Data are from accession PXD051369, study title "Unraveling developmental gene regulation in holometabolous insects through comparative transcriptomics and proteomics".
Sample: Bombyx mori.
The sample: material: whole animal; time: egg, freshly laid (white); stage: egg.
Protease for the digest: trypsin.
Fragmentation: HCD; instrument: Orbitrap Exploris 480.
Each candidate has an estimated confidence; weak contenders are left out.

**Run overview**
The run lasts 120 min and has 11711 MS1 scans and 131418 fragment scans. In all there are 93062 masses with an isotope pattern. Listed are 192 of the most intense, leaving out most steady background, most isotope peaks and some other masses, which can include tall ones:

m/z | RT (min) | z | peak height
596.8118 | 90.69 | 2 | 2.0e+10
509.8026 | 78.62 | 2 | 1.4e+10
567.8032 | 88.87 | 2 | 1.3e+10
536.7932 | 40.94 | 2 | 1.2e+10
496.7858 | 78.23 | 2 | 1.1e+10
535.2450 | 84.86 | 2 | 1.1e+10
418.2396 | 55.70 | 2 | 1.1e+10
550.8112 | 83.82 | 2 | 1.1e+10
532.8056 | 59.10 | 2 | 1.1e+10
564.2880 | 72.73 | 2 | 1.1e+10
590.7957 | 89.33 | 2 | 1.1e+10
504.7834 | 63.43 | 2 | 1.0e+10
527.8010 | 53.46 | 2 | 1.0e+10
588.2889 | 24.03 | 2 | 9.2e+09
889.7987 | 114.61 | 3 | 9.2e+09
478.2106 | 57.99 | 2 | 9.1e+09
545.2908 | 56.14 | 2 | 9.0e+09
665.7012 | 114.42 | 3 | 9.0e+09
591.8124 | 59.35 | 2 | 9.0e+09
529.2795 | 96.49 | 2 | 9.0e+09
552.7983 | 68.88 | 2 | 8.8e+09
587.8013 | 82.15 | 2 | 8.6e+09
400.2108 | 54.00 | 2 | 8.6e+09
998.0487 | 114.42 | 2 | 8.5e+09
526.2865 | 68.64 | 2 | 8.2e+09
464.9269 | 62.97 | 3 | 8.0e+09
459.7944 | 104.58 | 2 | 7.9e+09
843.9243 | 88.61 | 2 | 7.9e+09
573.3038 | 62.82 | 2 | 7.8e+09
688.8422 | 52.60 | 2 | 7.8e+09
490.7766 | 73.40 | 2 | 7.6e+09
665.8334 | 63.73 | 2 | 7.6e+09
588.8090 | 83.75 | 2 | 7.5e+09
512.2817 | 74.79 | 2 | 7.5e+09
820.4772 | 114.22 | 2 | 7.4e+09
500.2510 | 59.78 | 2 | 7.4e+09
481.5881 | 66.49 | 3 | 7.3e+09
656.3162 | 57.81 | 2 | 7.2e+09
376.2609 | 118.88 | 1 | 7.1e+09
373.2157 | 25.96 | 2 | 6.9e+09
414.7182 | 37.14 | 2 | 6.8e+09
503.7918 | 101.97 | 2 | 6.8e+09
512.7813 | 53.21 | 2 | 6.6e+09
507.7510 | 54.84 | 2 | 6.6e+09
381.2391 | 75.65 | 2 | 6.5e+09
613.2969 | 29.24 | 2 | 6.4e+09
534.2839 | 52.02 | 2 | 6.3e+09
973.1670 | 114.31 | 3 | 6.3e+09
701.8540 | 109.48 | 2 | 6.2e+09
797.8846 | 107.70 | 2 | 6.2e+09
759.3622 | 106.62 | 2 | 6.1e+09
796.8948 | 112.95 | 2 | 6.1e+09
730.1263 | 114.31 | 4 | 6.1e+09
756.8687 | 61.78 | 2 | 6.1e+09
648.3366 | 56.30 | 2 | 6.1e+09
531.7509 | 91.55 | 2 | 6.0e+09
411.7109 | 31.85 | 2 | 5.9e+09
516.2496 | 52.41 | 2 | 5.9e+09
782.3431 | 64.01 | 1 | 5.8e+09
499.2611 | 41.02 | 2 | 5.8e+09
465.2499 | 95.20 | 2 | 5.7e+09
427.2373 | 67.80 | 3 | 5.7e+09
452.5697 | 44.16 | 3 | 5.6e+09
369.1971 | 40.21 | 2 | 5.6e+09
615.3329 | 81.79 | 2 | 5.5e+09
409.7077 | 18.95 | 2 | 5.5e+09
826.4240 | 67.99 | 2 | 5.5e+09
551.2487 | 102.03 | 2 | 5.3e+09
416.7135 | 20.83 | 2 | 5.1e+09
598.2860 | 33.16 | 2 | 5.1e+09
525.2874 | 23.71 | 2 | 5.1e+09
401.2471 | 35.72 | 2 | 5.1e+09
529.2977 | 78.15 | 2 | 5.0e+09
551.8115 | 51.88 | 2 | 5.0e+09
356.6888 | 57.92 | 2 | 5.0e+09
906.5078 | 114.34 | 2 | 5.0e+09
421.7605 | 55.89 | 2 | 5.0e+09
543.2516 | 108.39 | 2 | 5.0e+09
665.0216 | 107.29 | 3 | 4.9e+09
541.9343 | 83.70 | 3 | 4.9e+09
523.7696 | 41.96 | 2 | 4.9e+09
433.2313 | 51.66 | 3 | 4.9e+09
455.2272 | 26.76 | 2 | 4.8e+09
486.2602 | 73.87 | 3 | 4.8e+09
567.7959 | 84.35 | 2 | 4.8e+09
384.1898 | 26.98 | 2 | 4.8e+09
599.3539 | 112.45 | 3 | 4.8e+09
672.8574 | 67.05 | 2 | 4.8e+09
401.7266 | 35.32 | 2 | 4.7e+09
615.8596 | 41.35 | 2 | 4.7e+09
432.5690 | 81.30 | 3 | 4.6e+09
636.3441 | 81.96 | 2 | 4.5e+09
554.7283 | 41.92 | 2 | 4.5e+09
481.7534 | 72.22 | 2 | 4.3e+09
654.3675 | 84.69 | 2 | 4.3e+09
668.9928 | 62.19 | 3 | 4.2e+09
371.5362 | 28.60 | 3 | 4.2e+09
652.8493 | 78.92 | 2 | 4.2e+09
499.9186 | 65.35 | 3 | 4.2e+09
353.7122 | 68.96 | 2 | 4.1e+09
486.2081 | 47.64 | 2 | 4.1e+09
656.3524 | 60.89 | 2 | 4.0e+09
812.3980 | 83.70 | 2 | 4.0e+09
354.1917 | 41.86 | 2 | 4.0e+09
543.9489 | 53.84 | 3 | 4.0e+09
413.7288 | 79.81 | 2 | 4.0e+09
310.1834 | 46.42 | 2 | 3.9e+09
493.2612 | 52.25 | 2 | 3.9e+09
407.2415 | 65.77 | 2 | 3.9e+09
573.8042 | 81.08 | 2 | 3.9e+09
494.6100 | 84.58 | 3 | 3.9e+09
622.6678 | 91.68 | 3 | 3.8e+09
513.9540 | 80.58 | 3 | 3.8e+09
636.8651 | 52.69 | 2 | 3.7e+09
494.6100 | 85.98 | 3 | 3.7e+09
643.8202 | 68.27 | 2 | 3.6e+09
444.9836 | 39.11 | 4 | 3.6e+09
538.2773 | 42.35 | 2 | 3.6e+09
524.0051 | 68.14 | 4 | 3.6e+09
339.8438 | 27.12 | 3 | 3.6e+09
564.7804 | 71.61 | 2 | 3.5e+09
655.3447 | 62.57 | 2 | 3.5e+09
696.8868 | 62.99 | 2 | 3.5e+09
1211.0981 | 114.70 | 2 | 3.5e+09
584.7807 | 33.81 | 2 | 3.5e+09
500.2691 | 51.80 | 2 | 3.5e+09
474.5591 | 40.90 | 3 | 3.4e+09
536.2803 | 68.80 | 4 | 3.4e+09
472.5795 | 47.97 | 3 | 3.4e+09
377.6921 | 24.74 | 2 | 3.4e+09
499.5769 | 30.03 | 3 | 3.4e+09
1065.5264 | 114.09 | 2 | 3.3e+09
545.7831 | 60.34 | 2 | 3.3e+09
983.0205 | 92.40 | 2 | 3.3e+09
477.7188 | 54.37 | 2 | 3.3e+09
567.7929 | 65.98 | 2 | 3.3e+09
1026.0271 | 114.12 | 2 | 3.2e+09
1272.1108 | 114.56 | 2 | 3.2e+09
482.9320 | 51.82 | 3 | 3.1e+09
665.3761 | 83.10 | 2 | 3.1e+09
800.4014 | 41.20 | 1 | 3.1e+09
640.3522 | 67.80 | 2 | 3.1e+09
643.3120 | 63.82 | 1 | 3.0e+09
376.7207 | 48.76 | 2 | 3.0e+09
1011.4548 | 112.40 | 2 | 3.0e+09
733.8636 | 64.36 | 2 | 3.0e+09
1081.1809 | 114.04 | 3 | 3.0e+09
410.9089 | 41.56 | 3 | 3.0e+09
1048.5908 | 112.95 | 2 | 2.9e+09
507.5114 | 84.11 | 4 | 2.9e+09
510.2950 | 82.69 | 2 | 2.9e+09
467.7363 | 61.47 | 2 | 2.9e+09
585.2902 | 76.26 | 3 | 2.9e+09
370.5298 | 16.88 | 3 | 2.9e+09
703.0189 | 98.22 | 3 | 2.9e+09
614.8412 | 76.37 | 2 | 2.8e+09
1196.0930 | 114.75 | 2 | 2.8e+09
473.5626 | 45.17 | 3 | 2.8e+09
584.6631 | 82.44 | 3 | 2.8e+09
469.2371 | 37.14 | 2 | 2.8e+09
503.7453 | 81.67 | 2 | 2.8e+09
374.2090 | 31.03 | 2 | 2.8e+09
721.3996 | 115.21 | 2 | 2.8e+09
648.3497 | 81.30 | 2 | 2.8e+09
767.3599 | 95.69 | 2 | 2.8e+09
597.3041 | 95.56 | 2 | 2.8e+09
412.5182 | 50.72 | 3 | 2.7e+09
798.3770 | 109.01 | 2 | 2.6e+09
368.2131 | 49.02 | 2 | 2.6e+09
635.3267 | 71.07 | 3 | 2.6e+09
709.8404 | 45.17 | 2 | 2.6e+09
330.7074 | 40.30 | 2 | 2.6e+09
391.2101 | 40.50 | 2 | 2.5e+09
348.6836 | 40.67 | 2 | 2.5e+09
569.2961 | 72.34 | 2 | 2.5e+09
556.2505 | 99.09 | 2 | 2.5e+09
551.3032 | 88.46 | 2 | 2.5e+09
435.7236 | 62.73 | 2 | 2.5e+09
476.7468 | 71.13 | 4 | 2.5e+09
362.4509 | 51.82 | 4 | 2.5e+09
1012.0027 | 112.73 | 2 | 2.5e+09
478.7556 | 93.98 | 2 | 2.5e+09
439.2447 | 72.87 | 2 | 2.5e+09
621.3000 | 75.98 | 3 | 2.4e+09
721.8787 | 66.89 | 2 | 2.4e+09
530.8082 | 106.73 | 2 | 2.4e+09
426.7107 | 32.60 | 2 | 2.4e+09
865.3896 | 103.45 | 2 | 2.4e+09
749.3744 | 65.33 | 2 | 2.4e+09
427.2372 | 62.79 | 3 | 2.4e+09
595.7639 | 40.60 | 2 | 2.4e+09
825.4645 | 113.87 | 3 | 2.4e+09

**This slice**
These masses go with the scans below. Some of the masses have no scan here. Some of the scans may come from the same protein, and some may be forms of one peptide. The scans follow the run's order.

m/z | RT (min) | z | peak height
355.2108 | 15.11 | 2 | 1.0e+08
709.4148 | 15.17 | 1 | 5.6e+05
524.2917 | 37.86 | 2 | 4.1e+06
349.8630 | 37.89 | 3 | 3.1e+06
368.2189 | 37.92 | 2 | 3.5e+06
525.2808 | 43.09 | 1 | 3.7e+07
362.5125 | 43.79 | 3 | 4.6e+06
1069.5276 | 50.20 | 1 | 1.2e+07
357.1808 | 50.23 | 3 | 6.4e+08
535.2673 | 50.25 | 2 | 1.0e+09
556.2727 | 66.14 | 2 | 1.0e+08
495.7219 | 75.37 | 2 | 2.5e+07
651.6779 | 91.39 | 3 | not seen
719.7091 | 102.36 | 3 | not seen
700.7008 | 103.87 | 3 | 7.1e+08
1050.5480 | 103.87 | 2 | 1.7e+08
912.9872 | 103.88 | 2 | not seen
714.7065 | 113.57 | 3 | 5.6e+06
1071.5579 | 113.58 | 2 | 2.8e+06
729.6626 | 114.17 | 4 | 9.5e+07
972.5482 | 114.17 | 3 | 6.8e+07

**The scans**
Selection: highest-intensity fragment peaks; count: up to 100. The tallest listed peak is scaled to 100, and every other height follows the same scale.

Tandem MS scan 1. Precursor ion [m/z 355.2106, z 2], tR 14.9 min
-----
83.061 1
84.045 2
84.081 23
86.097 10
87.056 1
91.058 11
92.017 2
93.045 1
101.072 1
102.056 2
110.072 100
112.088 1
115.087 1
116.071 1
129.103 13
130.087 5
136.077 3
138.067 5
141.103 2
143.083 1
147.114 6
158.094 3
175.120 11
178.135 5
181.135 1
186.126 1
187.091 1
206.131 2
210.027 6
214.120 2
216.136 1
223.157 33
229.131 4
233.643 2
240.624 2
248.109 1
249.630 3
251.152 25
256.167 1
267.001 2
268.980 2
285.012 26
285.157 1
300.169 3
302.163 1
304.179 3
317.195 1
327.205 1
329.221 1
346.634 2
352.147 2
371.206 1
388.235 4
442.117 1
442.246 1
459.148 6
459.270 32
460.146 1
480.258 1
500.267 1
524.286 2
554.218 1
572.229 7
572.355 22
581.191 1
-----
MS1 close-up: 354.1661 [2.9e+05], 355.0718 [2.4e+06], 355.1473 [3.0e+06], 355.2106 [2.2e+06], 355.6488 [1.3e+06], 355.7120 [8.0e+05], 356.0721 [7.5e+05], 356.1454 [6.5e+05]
Peptide call: HLAAAAR - high, 99%
Interpreted peaks:
86.10	imm L/I
110.07	imm H
112.09	imm R-NH3
115.09	internal-AA-CO
143.08	internal-AA
158.09	y1-NH3
175.12	y1
214.12	internal-AAA
223.16	a2
229.13	y2-NH3
251.15	b2
256.17	internal-LAA
285.16	internal-AAAA
300.17	y3-NH3
304.18	b3-H2O
317.20	y3
327.21	internal-LAAA
371.21	y4-NH3
388.24	y4
442.25	y5-NH3
459.27	y5
572.36	y6

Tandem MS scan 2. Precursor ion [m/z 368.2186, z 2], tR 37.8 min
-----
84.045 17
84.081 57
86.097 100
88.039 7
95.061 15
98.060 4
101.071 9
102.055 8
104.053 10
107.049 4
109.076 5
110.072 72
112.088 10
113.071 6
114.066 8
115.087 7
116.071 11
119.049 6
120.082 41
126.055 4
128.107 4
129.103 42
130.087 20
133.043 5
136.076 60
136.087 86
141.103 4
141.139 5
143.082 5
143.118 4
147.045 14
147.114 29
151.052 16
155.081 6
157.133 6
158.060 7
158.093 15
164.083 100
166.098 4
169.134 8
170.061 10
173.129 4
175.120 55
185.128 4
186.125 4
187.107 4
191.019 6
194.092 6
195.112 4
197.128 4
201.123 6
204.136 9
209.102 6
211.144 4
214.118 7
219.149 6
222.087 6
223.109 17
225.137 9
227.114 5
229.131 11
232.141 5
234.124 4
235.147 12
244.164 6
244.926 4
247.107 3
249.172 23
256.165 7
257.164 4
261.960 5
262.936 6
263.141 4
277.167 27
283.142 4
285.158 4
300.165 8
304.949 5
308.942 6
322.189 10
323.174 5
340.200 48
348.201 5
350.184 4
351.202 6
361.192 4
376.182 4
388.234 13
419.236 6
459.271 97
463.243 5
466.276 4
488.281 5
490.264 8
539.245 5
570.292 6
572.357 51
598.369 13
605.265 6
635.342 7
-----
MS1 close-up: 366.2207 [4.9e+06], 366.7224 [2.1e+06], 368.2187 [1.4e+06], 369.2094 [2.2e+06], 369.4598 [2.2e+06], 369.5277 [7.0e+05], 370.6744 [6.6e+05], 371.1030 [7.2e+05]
Relative to scan 1, this peptide measures about 26.02 Da heavier. Shared peaks include scan 1's y1, y4, y5 and y6. Moved by the same mass: scan 1's b2 to 277.17.
Peptide call: [+26.0157]-HLAAAAR - fairly high, 85%
Interpreted peaks:
86.10	imm L/I
110.07	imm H
112.09	imm R-NH3
115.09	internal-AA-CO
136.09	a1
143.08	internal-AA
157.13	internal-LA-CO
158.09	y1-NH3
164.08	b1
175.12	y1
185.13	internal-LA
201.12	b4-H2O++
214.12	internal-AAA
229.13	y2-NH3
249.17	a2
256.17	internal-LAA
277.17	b2
285.16	internal-AAAA
300.17	y3-NH3
348.20	b3
388.23	y4
459.27	y5
572.36	y6

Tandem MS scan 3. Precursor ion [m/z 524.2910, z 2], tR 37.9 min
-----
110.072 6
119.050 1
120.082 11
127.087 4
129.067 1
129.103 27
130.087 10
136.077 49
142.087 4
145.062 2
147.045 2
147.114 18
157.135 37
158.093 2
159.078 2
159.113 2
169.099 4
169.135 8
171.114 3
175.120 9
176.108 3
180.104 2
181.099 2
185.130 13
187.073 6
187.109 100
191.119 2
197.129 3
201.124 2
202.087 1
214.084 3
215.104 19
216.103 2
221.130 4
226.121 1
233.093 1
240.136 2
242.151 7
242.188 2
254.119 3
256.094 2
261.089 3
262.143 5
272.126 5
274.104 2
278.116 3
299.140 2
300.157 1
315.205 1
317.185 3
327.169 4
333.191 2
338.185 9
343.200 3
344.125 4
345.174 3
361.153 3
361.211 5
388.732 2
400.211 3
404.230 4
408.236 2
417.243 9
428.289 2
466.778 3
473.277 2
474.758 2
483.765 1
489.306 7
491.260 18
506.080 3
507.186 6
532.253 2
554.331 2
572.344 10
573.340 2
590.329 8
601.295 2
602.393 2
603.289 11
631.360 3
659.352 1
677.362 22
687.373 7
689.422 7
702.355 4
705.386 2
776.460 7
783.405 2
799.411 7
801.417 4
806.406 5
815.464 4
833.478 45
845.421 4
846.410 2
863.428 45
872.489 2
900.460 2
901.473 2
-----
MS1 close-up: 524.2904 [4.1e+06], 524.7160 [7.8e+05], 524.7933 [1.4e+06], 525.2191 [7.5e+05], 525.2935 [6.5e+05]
Peptide call: DVGSSIKVDK - high, 99%
Interpreted peaks:
129.10	y1-H2O
130.09	y1-NH3
147.11	y1
187.11	a2
215.10	b2
262.14	y2
272.13	b3
343.20	y3-H2O
361.21	y3
388.73	y7++
408.24	y8-H2O++
417.24	y8++
428.29	internal-SIKV
466.78	y9++
489.31	y4
602.39	y5
687.37	b7
689.42	y6
776.46	y7
815.46	y8-H2O
833.48	y8
901.47	b9
Another precursor seems to contribute: ALGESVSASAR, charge 2, m/z 524.28; its peaks: y1 175.12, b2 185.13, b3 242.15, y3 333.19, y4 404.23, y5 491.26, y6 590.33, y7 677.36, y8 806.41, y9 863.43

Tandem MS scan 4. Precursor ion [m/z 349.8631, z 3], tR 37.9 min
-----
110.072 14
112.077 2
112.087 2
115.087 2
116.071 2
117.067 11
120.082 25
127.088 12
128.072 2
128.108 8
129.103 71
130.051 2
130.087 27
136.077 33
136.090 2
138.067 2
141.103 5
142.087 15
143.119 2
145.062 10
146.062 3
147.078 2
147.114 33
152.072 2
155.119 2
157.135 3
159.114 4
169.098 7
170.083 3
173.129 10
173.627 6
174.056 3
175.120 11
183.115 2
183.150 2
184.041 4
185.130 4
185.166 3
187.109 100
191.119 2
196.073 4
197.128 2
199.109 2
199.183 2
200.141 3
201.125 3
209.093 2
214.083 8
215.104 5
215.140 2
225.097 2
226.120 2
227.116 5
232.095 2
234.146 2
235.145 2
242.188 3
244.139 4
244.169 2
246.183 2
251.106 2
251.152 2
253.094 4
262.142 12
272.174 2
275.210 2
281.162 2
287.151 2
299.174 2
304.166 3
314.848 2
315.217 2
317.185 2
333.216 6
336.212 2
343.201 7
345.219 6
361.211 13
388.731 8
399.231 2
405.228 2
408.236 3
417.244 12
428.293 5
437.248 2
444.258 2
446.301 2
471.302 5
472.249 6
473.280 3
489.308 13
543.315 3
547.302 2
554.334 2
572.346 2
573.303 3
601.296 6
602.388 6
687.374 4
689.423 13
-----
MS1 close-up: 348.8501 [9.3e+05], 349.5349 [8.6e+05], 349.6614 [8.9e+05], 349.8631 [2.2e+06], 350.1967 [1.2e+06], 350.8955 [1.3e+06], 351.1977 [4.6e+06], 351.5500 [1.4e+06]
The same neutral mass as scan 3, at another charge and at about the same time. Shared peaks include scan 3's y1, y2, y3, y4, y5, y6, y7++ and y8++.
Peptide call: DVGSSIKVDK - high, 99%
Interpreted peaks:
129.10	y1-H2O
130.09	y1-NH3
147.11	y1
187.11	a2
214.08	internal-GSS-H2O
215.10	b2
232.10	internal-GSS
262.14	y2
336.21	y6-H2O++
343.20	y3-H2O
345.22	y6++
361.21	y3
388.73	y7++
408.24	y8-H2O++
417.24	y8++
428.29	internal-SIKV
471.30	y4-H2O
489.31	y4
602.39	y5
687.37	b7
689.42	y6

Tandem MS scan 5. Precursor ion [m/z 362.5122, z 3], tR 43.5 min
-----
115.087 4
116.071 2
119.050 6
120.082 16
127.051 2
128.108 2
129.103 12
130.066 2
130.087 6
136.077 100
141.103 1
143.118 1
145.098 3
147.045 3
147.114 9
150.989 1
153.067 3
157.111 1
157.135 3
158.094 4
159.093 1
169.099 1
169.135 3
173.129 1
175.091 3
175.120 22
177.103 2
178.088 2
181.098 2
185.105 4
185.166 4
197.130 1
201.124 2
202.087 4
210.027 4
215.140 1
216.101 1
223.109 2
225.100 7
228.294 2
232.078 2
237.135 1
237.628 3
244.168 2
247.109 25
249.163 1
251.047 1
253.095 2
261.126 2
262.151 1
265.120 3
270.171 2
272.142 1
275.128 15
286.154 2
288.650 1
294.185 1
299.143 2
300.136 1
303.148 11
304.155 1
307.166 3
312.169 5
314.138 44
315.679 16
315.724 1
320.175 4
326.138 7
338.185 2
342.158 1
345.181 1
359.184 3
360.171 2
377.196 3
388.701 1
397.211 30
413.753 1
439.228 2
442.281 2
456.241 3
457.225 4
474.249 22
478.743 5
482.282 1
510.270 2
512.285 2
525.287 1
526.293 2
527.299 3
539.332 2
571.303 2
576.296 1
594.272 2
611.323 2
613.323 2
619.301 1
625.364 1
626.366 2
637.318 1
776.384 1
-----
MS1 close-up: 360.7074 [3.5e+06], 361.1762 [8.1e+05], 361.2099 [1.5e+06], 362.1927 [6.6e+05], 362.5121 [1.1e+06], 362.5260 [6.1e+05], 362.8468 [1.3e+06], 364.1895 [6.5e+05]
Peptide call: EYYRPW[+15.9949]R - medium, 75%
Interpreted peaks:
136.08	imm Y
157.11	y1-H2O
158.09	y1-NH3
159.09	imm W
175.12	y1
237.63	y3++
265.12	a2
272.14	internal-PW[+15.9949]-CO
300.14	internal-PW[+15.9949]
307.17	y4-NH3++
315.68	y4++
320.18	internal-YR
359.18	y2-H2O
360.17	y2-NH3
377.20	y2
388.70	y5-NH3++
397.21	y5++
456.24	y3-H2O
457.23	y3-NH3
474.25	y3
478.74	y6++
594.27	b4-H2O
613.32	y4-NH3
619.30	internal-YRPW[+15.9949]
776.38	y5-NH3

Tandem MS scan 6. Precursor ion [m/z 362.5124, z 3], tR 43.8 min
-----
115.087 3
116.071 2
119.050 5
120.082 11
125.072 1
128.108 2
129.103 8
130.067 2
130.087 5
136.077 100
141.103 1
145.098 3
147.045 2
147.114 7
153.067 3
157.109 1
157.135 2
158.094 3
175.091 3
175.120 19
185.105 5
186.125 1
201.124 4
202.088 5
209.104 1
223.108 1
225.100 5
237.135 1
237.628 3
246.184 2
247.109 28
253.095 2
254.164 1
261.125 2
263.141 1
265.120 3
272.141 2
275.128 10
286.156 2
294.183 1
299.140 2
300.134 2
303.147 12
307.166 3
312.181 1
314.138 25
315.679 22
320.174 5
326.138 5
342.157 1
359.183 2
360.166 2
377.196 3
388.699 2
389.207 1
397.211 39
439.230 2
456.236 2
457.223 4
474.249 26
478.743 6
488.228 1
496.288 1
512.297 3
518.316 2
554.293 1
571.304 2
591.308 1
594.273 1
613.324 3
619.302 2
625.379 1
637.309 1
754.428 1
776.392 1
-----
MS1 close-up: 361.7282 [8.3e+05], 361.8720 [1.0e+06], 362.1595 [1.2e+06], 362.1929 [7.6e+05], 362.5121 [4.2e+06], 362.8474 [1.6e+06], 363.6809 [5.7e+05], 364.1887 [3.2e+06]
Peptide call: EYYRPW[+15.9949]R - medium, 75%
Interpreted peaks:
136.08	imm Y
157.11	y1-H2O
158.09	y1-NH3
175.12	y1
237.63	y3++
254.16	internal-RP
265.12	a2
272.14	internal-PW[+15.9949]-CO
300.13	internal-PW[+15.9949]
307.17	y4-NH3++
315.68	y4++
320.17	internal-YR
359.18	y2-H2O
360.17	y2-NH3
377.20	y2
388.70	y5-NH3++
397.21	y5++
456.24	y3-H2O
457.22	y3-NH3
474.25	y3
478.74	y6++
594.27	b4-H2O
613.32	y4-NH3
619.30	internal-YRPW[+15.9949]
776.39	y5-NH3

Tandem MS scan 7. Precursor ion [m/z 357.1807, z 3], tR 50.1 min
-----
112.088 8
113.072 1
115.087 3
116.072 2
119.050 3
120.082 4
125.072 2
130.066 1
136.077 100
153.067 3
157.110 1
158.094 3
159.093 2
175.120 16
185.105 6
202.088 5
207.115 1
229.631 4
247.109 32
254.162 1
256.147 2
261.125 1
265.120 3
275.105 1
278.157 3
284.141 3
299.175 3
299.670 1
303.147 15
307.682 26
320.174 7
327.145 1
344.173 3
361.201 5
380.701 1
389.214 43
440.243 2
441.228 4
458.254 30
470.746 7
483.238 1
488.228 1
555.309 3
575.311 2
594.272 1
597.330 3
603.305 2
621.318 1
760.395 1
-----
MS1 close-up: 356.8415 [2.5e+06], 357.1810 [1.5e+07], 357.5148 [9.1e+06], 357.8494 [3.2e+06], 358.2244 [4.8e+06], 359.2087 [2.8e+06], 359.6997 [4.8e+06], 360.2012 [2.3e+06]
Peptide call: EYYRPWR - high, 99%
Interpreted peaks:
112.09	imm R-NH3
136.08	imm Y
157.11	y1-H2O
158.09	y1-NH3
159.09	imm W
175.12	y1
229.63	y3++
254.16	internal-RP
256.15	internal-PW-CO
265.12	a2
275.11	b2-H2O
284.14	internal-PW
307.68	y4++
320.17	internal-YR
344.17	y2-NH3
361.20	y2
380.70	y5-NH3++
389.21	y5++
440.24	y3-H2O
441.23	y3-NH3
458.25	y3
470.75	y6++
483.24	internal-YYR
594.27	b4-H2O
597.33	y4-NH3
603.31	internal-YRPW
760.40	y5-NH3

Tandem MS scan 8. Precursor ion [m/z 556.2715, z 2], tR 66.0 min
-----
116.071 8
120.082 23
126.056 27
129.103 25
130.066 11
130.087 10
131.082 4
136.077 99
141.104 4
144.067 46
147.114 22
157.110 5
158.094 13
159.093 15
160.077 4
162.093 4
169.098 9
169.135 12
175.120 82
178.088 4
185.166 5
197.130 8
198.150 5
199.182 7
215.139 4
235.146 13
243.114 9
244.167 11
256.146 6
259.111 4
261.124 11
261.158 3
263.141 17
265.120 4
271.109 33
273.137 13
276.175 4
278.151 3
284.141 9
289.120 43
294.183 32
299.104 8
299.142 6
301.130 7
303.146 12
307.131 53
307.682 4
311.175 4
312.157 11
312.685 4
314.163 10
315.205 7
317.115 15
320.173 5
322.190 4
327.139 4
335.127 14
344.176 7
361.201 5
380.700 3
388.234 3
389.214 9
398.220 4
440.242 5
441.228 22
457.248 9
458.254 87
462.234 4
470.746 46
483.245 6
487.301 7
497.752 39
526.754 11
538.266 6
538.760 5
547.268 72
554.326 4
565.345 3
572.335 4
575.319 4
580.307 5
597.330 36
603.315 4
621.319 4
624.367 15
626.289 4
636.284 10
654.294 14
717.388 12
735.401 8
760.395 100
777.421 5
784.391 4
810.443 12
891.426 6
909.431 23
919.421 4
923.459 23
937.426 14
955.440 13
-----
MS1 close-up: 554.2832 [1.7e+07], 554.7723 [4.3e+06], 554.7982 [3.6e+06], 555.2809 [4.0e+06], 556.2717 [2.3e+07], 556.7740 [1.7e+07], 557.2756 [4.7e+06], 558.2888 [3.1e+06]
Against scan 7, this peptide measures about 42.01 Da heavier. Recurring here: that scan's y1, y2, y3, y4++, y5++ and y6++.
Peptide call: [+42.0106]-EYYRPWR - fairly high, 90%
Interpreted peaks:
136.08	imm Y
144.07	a1
157.11	y1-H2O
158.09	y1-NH3
159.09	imm W
175.12	y1
256.15	internal-PW-CO
284.14	internal-PW
299.14	internal-YY-CO
307.13	a2
307.68	y4++
317.12	b2-H2O
320.17	internal-YR
327.14	internal-YY
335.13	b2
344.18	y2-NH3
361.20	y2
380.70	y5-NH3++
389.21	y5++
440.24	y3-H2O
441.23	y3-NH3
458.25	y3
462.23	y6-NH3++
470.75	y6++
547.27	p-H2O++
597.33	y4-NH3
636.28	b4-H2O
654.29	b4
760.40	y5-NH3
777.42	y5
909.43	a6
919.42	b6-H2O
923.46	y6-NH3
937.43	b6

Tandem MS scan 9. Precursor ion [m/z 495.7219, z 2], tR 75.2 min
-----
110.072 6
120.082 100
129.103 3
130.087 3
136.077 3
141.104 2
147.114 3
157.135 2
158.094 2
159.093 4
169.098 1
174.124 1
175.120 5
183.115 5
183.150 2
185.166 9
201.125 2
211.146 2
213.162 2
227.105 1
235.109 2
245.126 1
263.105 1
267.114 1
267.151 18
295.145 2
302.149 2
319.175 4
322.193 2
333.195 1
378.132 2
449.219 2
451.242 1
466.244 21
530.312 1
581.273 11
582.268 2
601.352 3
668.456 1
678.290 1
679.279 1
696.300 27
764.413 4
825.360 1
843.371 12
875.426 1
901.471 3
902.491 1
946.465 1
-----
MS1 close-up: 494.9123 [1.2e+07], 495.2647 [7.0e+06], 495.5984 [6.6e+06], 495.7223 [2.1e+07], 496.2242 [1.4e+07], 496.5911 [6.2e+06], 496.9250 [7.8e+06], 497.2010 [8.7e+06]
Peptide call: FFDDFGSR - high, 99%
Interpreted peaks:
120.08	imm F
158.09	y1-NH3
175.12	y1
235.11	internal-FD-CO
245.13	y2-NH3
263.11	internal-FD
267.15	a2
295.15	b2
302.15	y3-NH3
319.18	y3
378.13	internal-FDD
449.22	y4-NH3
466.24	y4
581.27	y5
678.29	y6-H2O
679.28	y6-NH3
696.30	y6
825.36	y7-H2O
843.37	y7

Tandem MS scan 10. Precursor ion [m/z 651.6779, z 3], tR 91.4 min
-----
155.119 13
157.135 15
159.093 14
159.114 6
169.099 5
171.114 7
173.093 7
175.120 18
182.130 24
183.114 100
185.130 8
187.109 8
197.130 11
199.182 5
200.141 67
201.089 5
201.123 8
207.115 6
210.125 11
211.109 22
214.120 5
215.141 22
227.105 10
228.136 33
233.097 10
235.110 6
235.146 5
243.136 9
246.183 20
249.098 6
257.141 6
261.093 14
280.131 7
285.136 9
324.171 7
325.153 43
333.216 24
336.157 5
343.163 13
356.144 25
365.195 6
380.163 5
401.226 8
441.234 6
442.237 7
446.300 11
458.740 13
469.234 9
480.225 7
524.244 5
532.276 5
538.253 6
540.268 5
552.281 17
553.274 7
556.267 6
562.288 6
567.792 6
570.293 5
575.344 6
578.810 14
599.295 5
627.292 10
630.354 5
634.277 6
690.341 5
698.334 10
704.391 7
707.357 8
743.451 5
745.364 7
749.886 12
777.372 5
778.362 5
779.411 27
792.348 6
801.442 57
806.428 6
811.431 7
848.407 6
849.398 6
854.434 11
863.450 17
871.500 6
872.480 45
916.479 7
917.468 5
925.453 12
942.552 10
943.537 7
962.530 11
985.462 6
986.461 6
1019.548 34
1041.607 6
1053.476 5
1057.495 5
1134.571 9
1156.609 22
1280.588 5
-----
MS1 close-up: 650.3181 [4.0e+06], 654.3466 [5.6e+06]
Peptide call: QVNLDVQHFAPEEISVK - high, 99%
Interpreted peaks:
159.11	internal-SV-CO
169.10	internal-AP
187.11	internal-SV
200.14	a2
210.13	b2-H2O
211.11	b2-NH3
214.12	internal-VN
215.14	y4-NH3++
227.11	internal-PE
228.14	b2
243.14	internal-EI
246.18	y2
257.14	internal-HF-CO
285.14	internal-HF
324.17	b3-H2O
325.15	b3-NH3
333.22	y3
343.16	internal-NLD
365.20	internal-VQH
401.23	y7++
446.30	y4
458.74	b8-H2O++
469.23	internal-PEEI
480.23	internal-DVQH
532.28	b9-H2O++
552.28	b5-H2O
556.27	internal-PEEIS
567.79	b10-H2O++
570.29	b5
575.34	y5
578.81	y10++
704.39	y6
745.36	b13-H2O++
749.89	y13++
779.41	b7-H2O
801.44	y7
806.43	y14++
854.43	b15++
863.45	y15++
872.48	y8
916.48	b8-H2O
1019.55	y9
1134.57	b10-H2O
1156.61	y10

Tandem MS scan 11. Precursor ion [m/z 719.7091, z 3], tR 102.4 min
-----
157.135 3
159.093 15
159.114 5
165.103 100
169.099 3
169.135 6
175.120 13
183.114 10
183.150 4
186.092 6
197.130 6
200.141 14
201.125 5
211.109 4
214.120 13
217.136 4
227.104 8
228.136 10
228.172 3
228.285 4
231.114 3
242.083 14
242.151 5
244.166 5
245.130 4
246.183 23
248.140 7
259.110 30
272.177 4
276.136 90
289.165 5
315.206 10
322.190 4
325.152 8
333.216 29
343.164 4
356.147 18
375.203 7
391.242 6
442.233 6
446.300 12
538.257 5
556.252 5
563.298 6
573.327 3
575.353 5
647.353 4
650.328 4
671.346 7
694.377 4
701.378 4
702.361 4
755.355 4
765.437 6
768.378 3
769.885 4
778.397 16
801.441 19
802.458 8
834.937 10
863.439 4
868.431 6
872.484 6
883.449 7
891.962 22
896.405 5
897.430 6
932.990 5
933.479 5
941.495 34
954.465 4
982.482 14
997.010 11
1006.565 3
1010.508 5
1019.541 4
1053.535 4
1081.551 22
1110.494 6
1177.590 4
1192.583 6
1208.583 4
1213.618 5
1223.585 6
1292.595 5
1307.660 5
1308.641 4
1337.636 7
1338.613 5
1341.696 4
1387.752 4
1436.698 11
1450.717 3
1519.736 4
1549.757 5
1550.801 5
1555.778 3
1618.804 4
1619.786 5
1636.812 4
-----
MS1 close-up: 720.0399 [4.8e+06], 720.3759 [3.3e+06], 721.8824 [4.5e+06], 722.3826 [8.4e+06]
Relative to scan 10, the neutral mass is about 204.09 Da heavier. Shared peaks include that scan's y2, y3, y4, y7, y8 and y9.
Peptide call: FQVNLDVQH[+57.0215]FAPEEISVK - medium, 75%
Interpreted peaks:
169.10	internal-AP
183.11	internal-IS-H2O
200.14	internal-QV-CO
201.13	internal-IS
214.12	internal-VN
227.10	internal-PE
228.14	internal-QV
228.17	y2-H2O
246.18	y2
248.14	a2
259.11	b2-NH3
276.14	b2
315.21	y3-H2O
333.22	y3
343.16	internal-NLD
356.15	internal-PEE
375.20	b3
442.23	internal-VNLD
446.30	y4
671.35	y11++
769.89	y13-NH3++
778.40	y13++
801.44	y7
834.94	y14++
872.48	y8
883.45	y15-NH3++
891.96	y15++
932.99	y16-NH3++
941.50	y16++
997.01	b17-H2O++
1019.54	y9
1213.62	y10
1341.70	y11
1436.70	b12-NH3
1555.78	y13

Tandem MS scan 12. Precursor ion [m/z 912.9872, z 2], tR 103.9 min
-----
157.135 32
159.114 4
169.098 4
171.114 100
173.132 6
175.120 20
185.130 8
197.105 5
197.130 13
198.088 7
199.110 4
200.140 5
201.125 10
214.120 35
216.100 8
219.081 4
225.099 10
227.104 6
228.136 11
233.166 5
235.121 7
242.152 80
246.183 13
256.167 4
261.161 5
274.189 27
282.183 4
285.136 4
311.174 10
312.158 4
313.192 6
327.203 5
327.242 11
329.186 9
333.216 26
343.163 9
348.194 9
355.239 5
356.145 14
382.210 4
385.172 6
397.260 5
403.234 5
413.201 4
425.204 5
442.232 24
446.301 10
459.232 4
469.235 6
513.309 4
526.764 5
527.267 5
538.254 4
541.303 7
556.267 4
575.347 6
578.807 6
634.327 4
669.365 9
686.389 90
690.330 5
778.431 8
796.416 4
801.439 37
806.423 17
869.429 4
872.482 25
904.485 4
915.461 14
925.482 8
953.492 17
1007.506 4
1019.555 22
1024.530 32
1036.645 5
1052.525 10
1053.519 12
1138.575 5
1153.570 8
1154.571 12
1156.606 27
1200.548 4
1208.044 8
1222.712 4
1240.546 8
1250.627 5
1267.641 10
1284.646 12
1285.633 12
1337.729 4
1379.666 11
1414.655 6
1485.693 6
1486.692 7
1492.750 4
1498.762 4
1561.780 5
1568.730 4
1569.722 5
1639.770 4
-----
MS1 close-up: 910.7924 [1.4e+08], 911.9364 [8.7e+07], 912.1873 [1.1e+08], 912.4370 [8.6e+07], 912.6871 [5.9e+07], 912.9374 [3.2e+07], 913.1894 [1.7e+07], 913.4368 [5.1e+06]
Relative to scan 10, the neutral mass is about 128.05 Da lighter. The peaks in common include that scan's y3, y4, y5, y7, y8, y9, y10 and y10++. Shifted by that mass: scan 10's b5 to 442.23 (b4 here).
Peptide call: VNLDVQHFAPEEISVK - high, 99%
Interpreted peaks:
214.12	b2
246.18	y2
327.20	b3
333.22	y3
343.16	internal-NLD
356.15	internal-PEE
425.20	b4-NH3
442.23	b4
446.30	y4
469.24	internal-PEEI
513.31	a5
541.30	b5
556.27	internal-PEEIS
575.35	y5
578.81	y10++
634.33	y11-NH3++
669.37	b6
690.33	b12++
778.43	a7
801.44	y7
806.42	b7
872.48	y8
953.49	b8
1007.51	b9-NH3
1019.56	y9
1024.53	b9
1156.61	y10
1250.63	b11
1267.64	y11-NH3
1379.67	b12
1492.75	b13
1498.76	y13
1561.78	b14-H2O

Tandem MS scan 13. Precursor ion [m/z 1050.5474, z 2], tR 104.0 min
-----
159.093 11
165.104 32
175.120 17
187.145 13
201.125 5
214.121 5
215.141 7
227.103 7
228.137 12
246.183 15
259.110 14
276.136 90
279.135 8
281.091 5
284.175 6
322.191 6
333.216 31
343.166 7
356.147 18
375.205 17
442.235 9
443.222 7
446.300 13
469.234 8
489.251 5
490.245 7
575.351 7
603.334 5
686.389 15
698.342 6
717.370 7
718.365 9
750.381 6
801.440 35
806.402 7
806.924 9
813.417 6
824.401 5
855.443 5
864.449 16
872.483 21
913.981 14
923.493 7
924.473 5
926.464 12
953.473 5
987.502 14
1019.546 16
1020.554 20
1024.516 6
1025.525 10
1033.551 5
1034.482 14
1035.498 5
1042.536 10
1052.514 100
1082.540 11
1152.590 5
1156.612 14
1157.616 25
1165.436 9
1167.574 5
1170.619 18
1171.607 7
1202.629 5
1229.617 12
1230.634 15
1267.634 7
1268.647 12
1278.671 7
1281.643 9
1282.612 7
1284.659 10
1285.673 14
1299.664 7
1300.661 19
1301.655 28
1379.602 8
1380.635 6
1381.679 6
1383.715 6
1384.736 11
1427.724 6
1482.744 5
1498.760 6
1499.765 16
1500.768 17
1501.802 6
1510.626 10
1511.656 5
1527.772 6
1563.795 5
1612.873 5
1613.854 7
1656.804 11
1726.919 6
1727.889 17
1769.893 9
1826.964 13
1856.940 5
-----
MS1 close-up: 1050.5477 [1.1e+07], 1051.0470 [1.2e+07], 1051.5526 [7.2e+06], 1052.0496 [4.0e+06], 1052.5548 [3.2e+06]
Compared with scan 10, the neutral mass is about 147.07 Da heavier. The peaks in common include that scan's y2, y3, y4, y5, y7, y8, y9 and y10. Shifted by that mass: scan 10's b2 to 375.21 (b3 here), b5 to 717.37 (b6 here).
Peptide call: FQVNLDVQHFAPEEISVK - high, 99%
Interpreted peaks:
246.18	y2
259.11	b2-NH3
276.14	b2
333.22	y3
343.17	internal-NLD
356.15	internal-PEE
375.21	b3
442.24	internal-VNLD
446.30	y4
469.23	internal-PEEI
489.25	b4
575.35	y5
686.39	y6-H2O
717.37	b6
801.44	y7
855.44	y8-NH3
872.48	y8
926.46	b8-H2O
1019.55	y9
1020.55	y9 iso1
1156.61	y10
1267.63	y11-NH3
1281.64	b11-H2O
1282.61	b11-NH3
1284.66	y11
1285.67	y11 iso1
1299.66	b11
1383.72	y12
1498.76	y13

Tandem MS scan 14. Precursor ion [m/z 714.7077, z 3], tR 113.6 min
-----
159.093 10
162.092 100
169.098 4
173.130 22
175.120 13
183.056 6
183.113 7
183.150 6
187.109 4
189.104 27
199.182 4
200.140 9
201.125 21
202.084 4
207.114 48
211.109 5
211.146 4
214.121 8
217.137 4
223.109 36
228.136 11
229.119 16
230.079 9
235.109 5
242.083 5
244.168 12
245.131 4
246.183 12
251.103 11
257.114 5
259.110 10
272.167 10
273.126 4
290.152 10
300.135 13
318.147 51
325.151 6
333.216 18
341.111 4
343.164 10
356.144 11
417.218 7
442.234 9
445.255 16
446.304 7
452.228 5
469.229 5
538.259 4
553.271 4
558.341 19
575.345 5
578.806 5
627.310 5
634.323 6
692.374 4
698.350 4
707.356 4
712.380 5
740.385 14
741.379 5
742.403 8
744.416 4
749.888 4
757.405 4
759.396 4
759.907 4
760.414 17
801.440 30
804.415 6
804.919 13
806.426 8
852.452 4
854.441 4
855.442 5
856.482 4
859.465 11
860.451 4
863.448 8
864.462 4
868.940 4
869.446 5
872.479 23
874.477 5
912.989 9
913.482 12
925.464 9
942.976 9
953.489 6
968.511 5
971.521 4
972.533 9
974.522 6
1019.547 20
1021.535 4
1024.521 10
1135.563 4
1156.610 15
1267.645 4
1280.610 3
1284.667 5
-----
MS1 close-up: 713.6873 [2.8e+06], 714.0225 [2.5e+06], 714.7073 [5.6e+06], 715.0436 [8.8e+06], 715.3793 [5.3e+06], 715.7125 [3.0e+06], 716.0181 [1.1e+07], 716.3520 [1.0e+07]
Against scan 13, the neutral mass is about 42.02 Da heavier. Recurring here: scan 13's y3, y4, y5, y7, y8, y9, y10 and y11. Moved by the same mass: scan 13's b3 to 417.22.
Peptide call: [+42.0106]-FQVNLDVQHFAPEEISVK - fairly high, 85%
Interpreted peaks:
162.09	a1
246.18	y2
290.15	a2
300.14	b2-H2O
318.15	b2
333.22	y3
343.16	internal-NLD
417.22	b3
442.23	internal-VNLD
446.30	y4
469.23	internal-PEEI
575.35	y5
578.81	y10++
627.31	b5-NH3
634.32	y11-NH3++
692.37	y12++
741.38	y13-NH3++
749.89	y13++
801.44	y7
806.43	y14++
854.44	y15-H2O++
855.44	y8-NH3
863.45	y15++
872.48	y8
912.99	y16++
913.48	y16++ iso1
968.51	y17-NH3++
1019.55	y9
1156.61	y10
1267.65	y11-NH3
1284.67	y11

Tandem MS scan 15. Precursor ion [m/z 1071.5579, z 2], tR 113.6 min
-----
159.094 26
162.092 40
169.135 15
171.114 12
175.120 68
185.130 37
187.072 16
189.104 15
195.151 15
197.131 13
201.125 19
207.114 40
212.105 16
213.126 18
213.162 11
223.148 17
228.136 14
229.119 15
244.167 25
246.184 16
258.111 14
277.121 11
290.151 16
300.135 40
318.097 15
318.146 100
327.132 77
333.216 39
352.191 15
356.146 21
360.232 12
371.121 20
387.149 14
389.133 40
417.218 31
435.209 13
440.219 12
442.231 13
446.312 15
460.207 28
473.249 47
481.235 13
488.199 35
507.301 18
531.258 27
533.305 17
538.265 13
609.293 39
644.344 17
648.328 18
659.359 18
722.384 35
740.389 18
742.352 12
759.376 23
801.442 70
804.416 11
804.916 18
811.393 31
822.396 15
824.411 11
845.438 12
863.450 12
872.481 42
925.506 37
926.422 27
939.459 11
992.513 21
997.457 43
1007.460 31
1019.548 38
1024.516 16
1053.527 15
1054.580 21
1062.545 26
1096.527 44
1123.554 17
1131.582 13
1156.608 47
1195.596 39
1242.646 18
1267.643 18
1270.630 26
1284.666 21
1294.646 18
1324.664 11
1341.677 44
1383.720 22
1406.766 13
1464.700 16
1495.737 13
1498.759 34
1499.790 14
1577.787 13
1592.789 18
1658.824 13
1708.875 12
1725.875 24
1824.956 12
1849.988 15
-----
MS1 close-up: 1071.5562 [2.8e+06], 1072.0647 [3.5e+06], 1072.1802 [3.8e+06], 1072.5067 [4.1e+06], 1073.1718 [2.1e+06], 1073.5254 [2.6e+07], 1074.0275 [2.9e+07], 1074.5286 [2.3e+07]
The same neutral mass as scan 14, at another charge and at about the same time. Shared peaks include scan 14's y2, y3, y7, y8, y9, y10, y11 and y15++.
Peptide call: [+42.0106]-FQVNLDVQHFAPEEISVK - medium, 80%
Interpreted peaks:
162.09	a1
246.18	y2
290.15	a2
300.14	b2-H2O
318.15	b2
333.22	y3
356.15	internal-PEE
417.22	b3
442.23	internal-VNLD
531.26	b4
644.34	b5
742.35	b6-NH3
759.38	b6
801.44	y7
863.45	y15++
872.48	y8
1019.55	y9
1062.55	p-H2O++
1123.55	b9
1156.61	y10
1267.64	y11-NH3
1270.63	b10
1284.67	y11
1324.66	b11-NH3
1341.68	b11
1383.72	y12
1498.76	y13
1708.88	y15-NH3
1725.88	y15
1824.96	y16

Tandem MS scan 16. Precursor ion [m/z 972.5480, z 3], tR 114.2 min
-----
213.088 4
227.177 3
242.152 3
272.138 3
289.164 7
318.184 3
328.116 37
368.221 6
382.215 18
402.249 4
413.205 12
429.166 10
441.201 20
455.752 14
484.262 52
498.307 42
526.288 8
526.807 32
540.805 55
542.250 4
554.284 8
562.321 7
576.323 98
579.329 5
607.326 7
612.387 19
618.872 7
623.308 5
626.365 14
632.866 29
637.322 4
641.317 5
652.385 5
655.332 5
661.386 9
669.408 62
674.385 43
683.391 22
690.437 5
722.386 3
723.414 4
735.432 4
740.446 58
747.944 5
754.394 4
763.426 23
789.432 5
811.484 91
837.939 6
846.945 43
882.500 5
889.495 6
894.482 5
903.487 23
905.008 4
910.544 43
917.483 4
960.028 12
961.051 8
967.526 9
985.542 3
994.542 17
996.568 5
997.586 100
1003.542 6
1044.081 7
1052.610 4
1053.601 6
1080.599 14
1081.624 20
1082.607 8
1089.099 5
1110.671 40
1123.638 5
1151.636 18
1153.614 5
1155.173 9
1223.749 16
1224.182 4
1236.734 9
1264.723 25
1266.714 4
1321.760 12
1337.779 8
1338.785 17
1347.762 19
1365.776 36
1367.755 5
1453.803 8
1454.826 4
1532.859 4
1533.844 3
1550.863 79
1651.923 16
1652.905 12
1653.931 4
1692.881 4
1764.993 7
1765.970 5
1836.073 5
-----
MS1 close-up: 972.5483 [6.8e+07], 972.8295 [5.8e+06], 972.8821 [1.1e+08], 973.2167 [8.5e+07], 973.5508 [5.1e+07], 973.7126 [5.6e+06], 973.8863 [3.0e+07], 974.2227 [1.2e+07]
Peptide call: RLLDQHFGLALTPDDLLSVAAGPLLNR - high, 99%
Interpreted peaks:
213.09	internal-PD
227.18	internal-LL
242.15	internal-GLA
272.14	y2-NH3
289.16	y2
318.18	internal-FGL
328.12	internal-PDD
382.22	b6++
402.25	y3
429.17	internal-TPDD
441.20	internal-PDDL
455.75	b7++
484.26	b8++
498.31	b4
540.81	b9++
554.28	internal-PDDLL
576.32	b10++
612.39	y5
626.37	b5
632.87	b11++
641.32	internal-PDDLLS
652.39	y6-NH3
661.39	y13-NH3++
669.41	y6
674.39	b12-H2O++
683.39	b12++
723.41	y7-NH3
735.43	a6
740.45	y7
763.43	b6
789.43	b14++
811.48	y8
837.94	b15-H2O++
846.95	b15++
894.48	b16-H2O++
903.49	b16++
960.03	b17++
967.53	b8
994.54	b18-H2O++
997.59	y10
1003.54	b18++
1044.08	b19-H2O++
1052.61	a9
1080.60	b9
1110.67	y11
1123.64	a10
1151.64	b10
1223.75	y12
1236.73	a11
1264.72	b11
1321.76	y13-NH3
1337.78	a12
1338.79	y13
1347.76	b12-H2O
1365.78	b12
1453.80	y14
1532.86	y15-H2O
1533.84	y15-NH3
1550.86	y15
1651.92	y16
1692.88	b15
1764.99	y17

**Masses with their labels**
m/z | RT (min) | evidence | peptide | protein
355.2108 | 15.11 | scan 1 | HLAAAAR | Hsp20.4
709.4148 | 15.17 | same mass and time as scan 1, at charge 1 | HLAAAAR | Hsp20.4
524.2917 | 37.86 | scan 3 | DVGSSIKVDK | Hsp20.4
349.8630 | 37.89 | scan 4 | DVGSSIKVDK | Hsp20.4
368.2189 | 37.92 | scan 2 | [+26.0157]-HLAAAAR | Hsp20.4
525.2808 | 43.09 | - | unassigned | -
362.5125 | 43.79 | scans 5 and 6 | EYYRPW[+15.9949]R (uncertain) | Hsp20.4, if the peptide is right
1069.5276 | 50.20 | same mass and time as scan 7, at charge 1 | EYYRPWR | Hsp20.4
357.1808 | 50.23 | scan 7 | EYYRPWR | Hsp20.4
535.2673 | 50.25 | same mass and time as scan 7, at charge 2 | EYYRPWR | Hsp20.4
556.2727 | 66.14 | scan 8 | [+42.0106]-EYYRPWR | Hsp20.4
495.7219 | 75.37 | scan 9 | FFDDFGSR | Hsp20.4
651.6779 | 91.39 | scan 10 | QVNLDVQHFAPEEISVK | Hsp20.4
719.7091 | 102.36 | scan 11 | FQVNLDVQH[+57.0215]FAPEEISVK (uncertain) | Hsp20.4, if the peptide is right
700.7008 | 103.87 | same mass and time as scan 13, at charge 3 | FQVNLDVQHFAPEEISVK | Hsp20.4
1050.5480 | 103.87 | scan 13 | FQVNLDVQHFAPEEISVK | Hsp20.4
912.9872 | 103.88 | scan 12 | VNLDVQHFAPEEISVK | Hsp20.4
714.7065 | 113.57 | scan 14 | [+42.0106]-FQVNLDVQHFAPEEISVK | Hsp20.4
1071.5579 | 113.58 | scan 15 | [+42.0106]-FQVNLDVQHFAPEEISVK (uncertain) | Hsp20.4, if the peptide is right
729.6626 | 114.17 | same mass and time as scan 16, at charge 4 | RLLDQHFGLALTPDDLLSVAAGPLLNR | Hsp20.4
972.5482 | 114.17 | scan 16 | RLLDQHFGLALTPDDLLSVAAGPLLNR | Hsp20.4

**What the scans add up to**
- Scans 1, 2, 3, 4, 7, 8, 9, 10, 12, 13, 14 and 16: 8 peptides of Heat shock protein hsp20.4 (Hsp20.4, Q9GSB6). These scans cover residues 7-14, 18-68 and 71-88 of its 181 residues. Scans 5, 6, 11 and 15 may belong here too.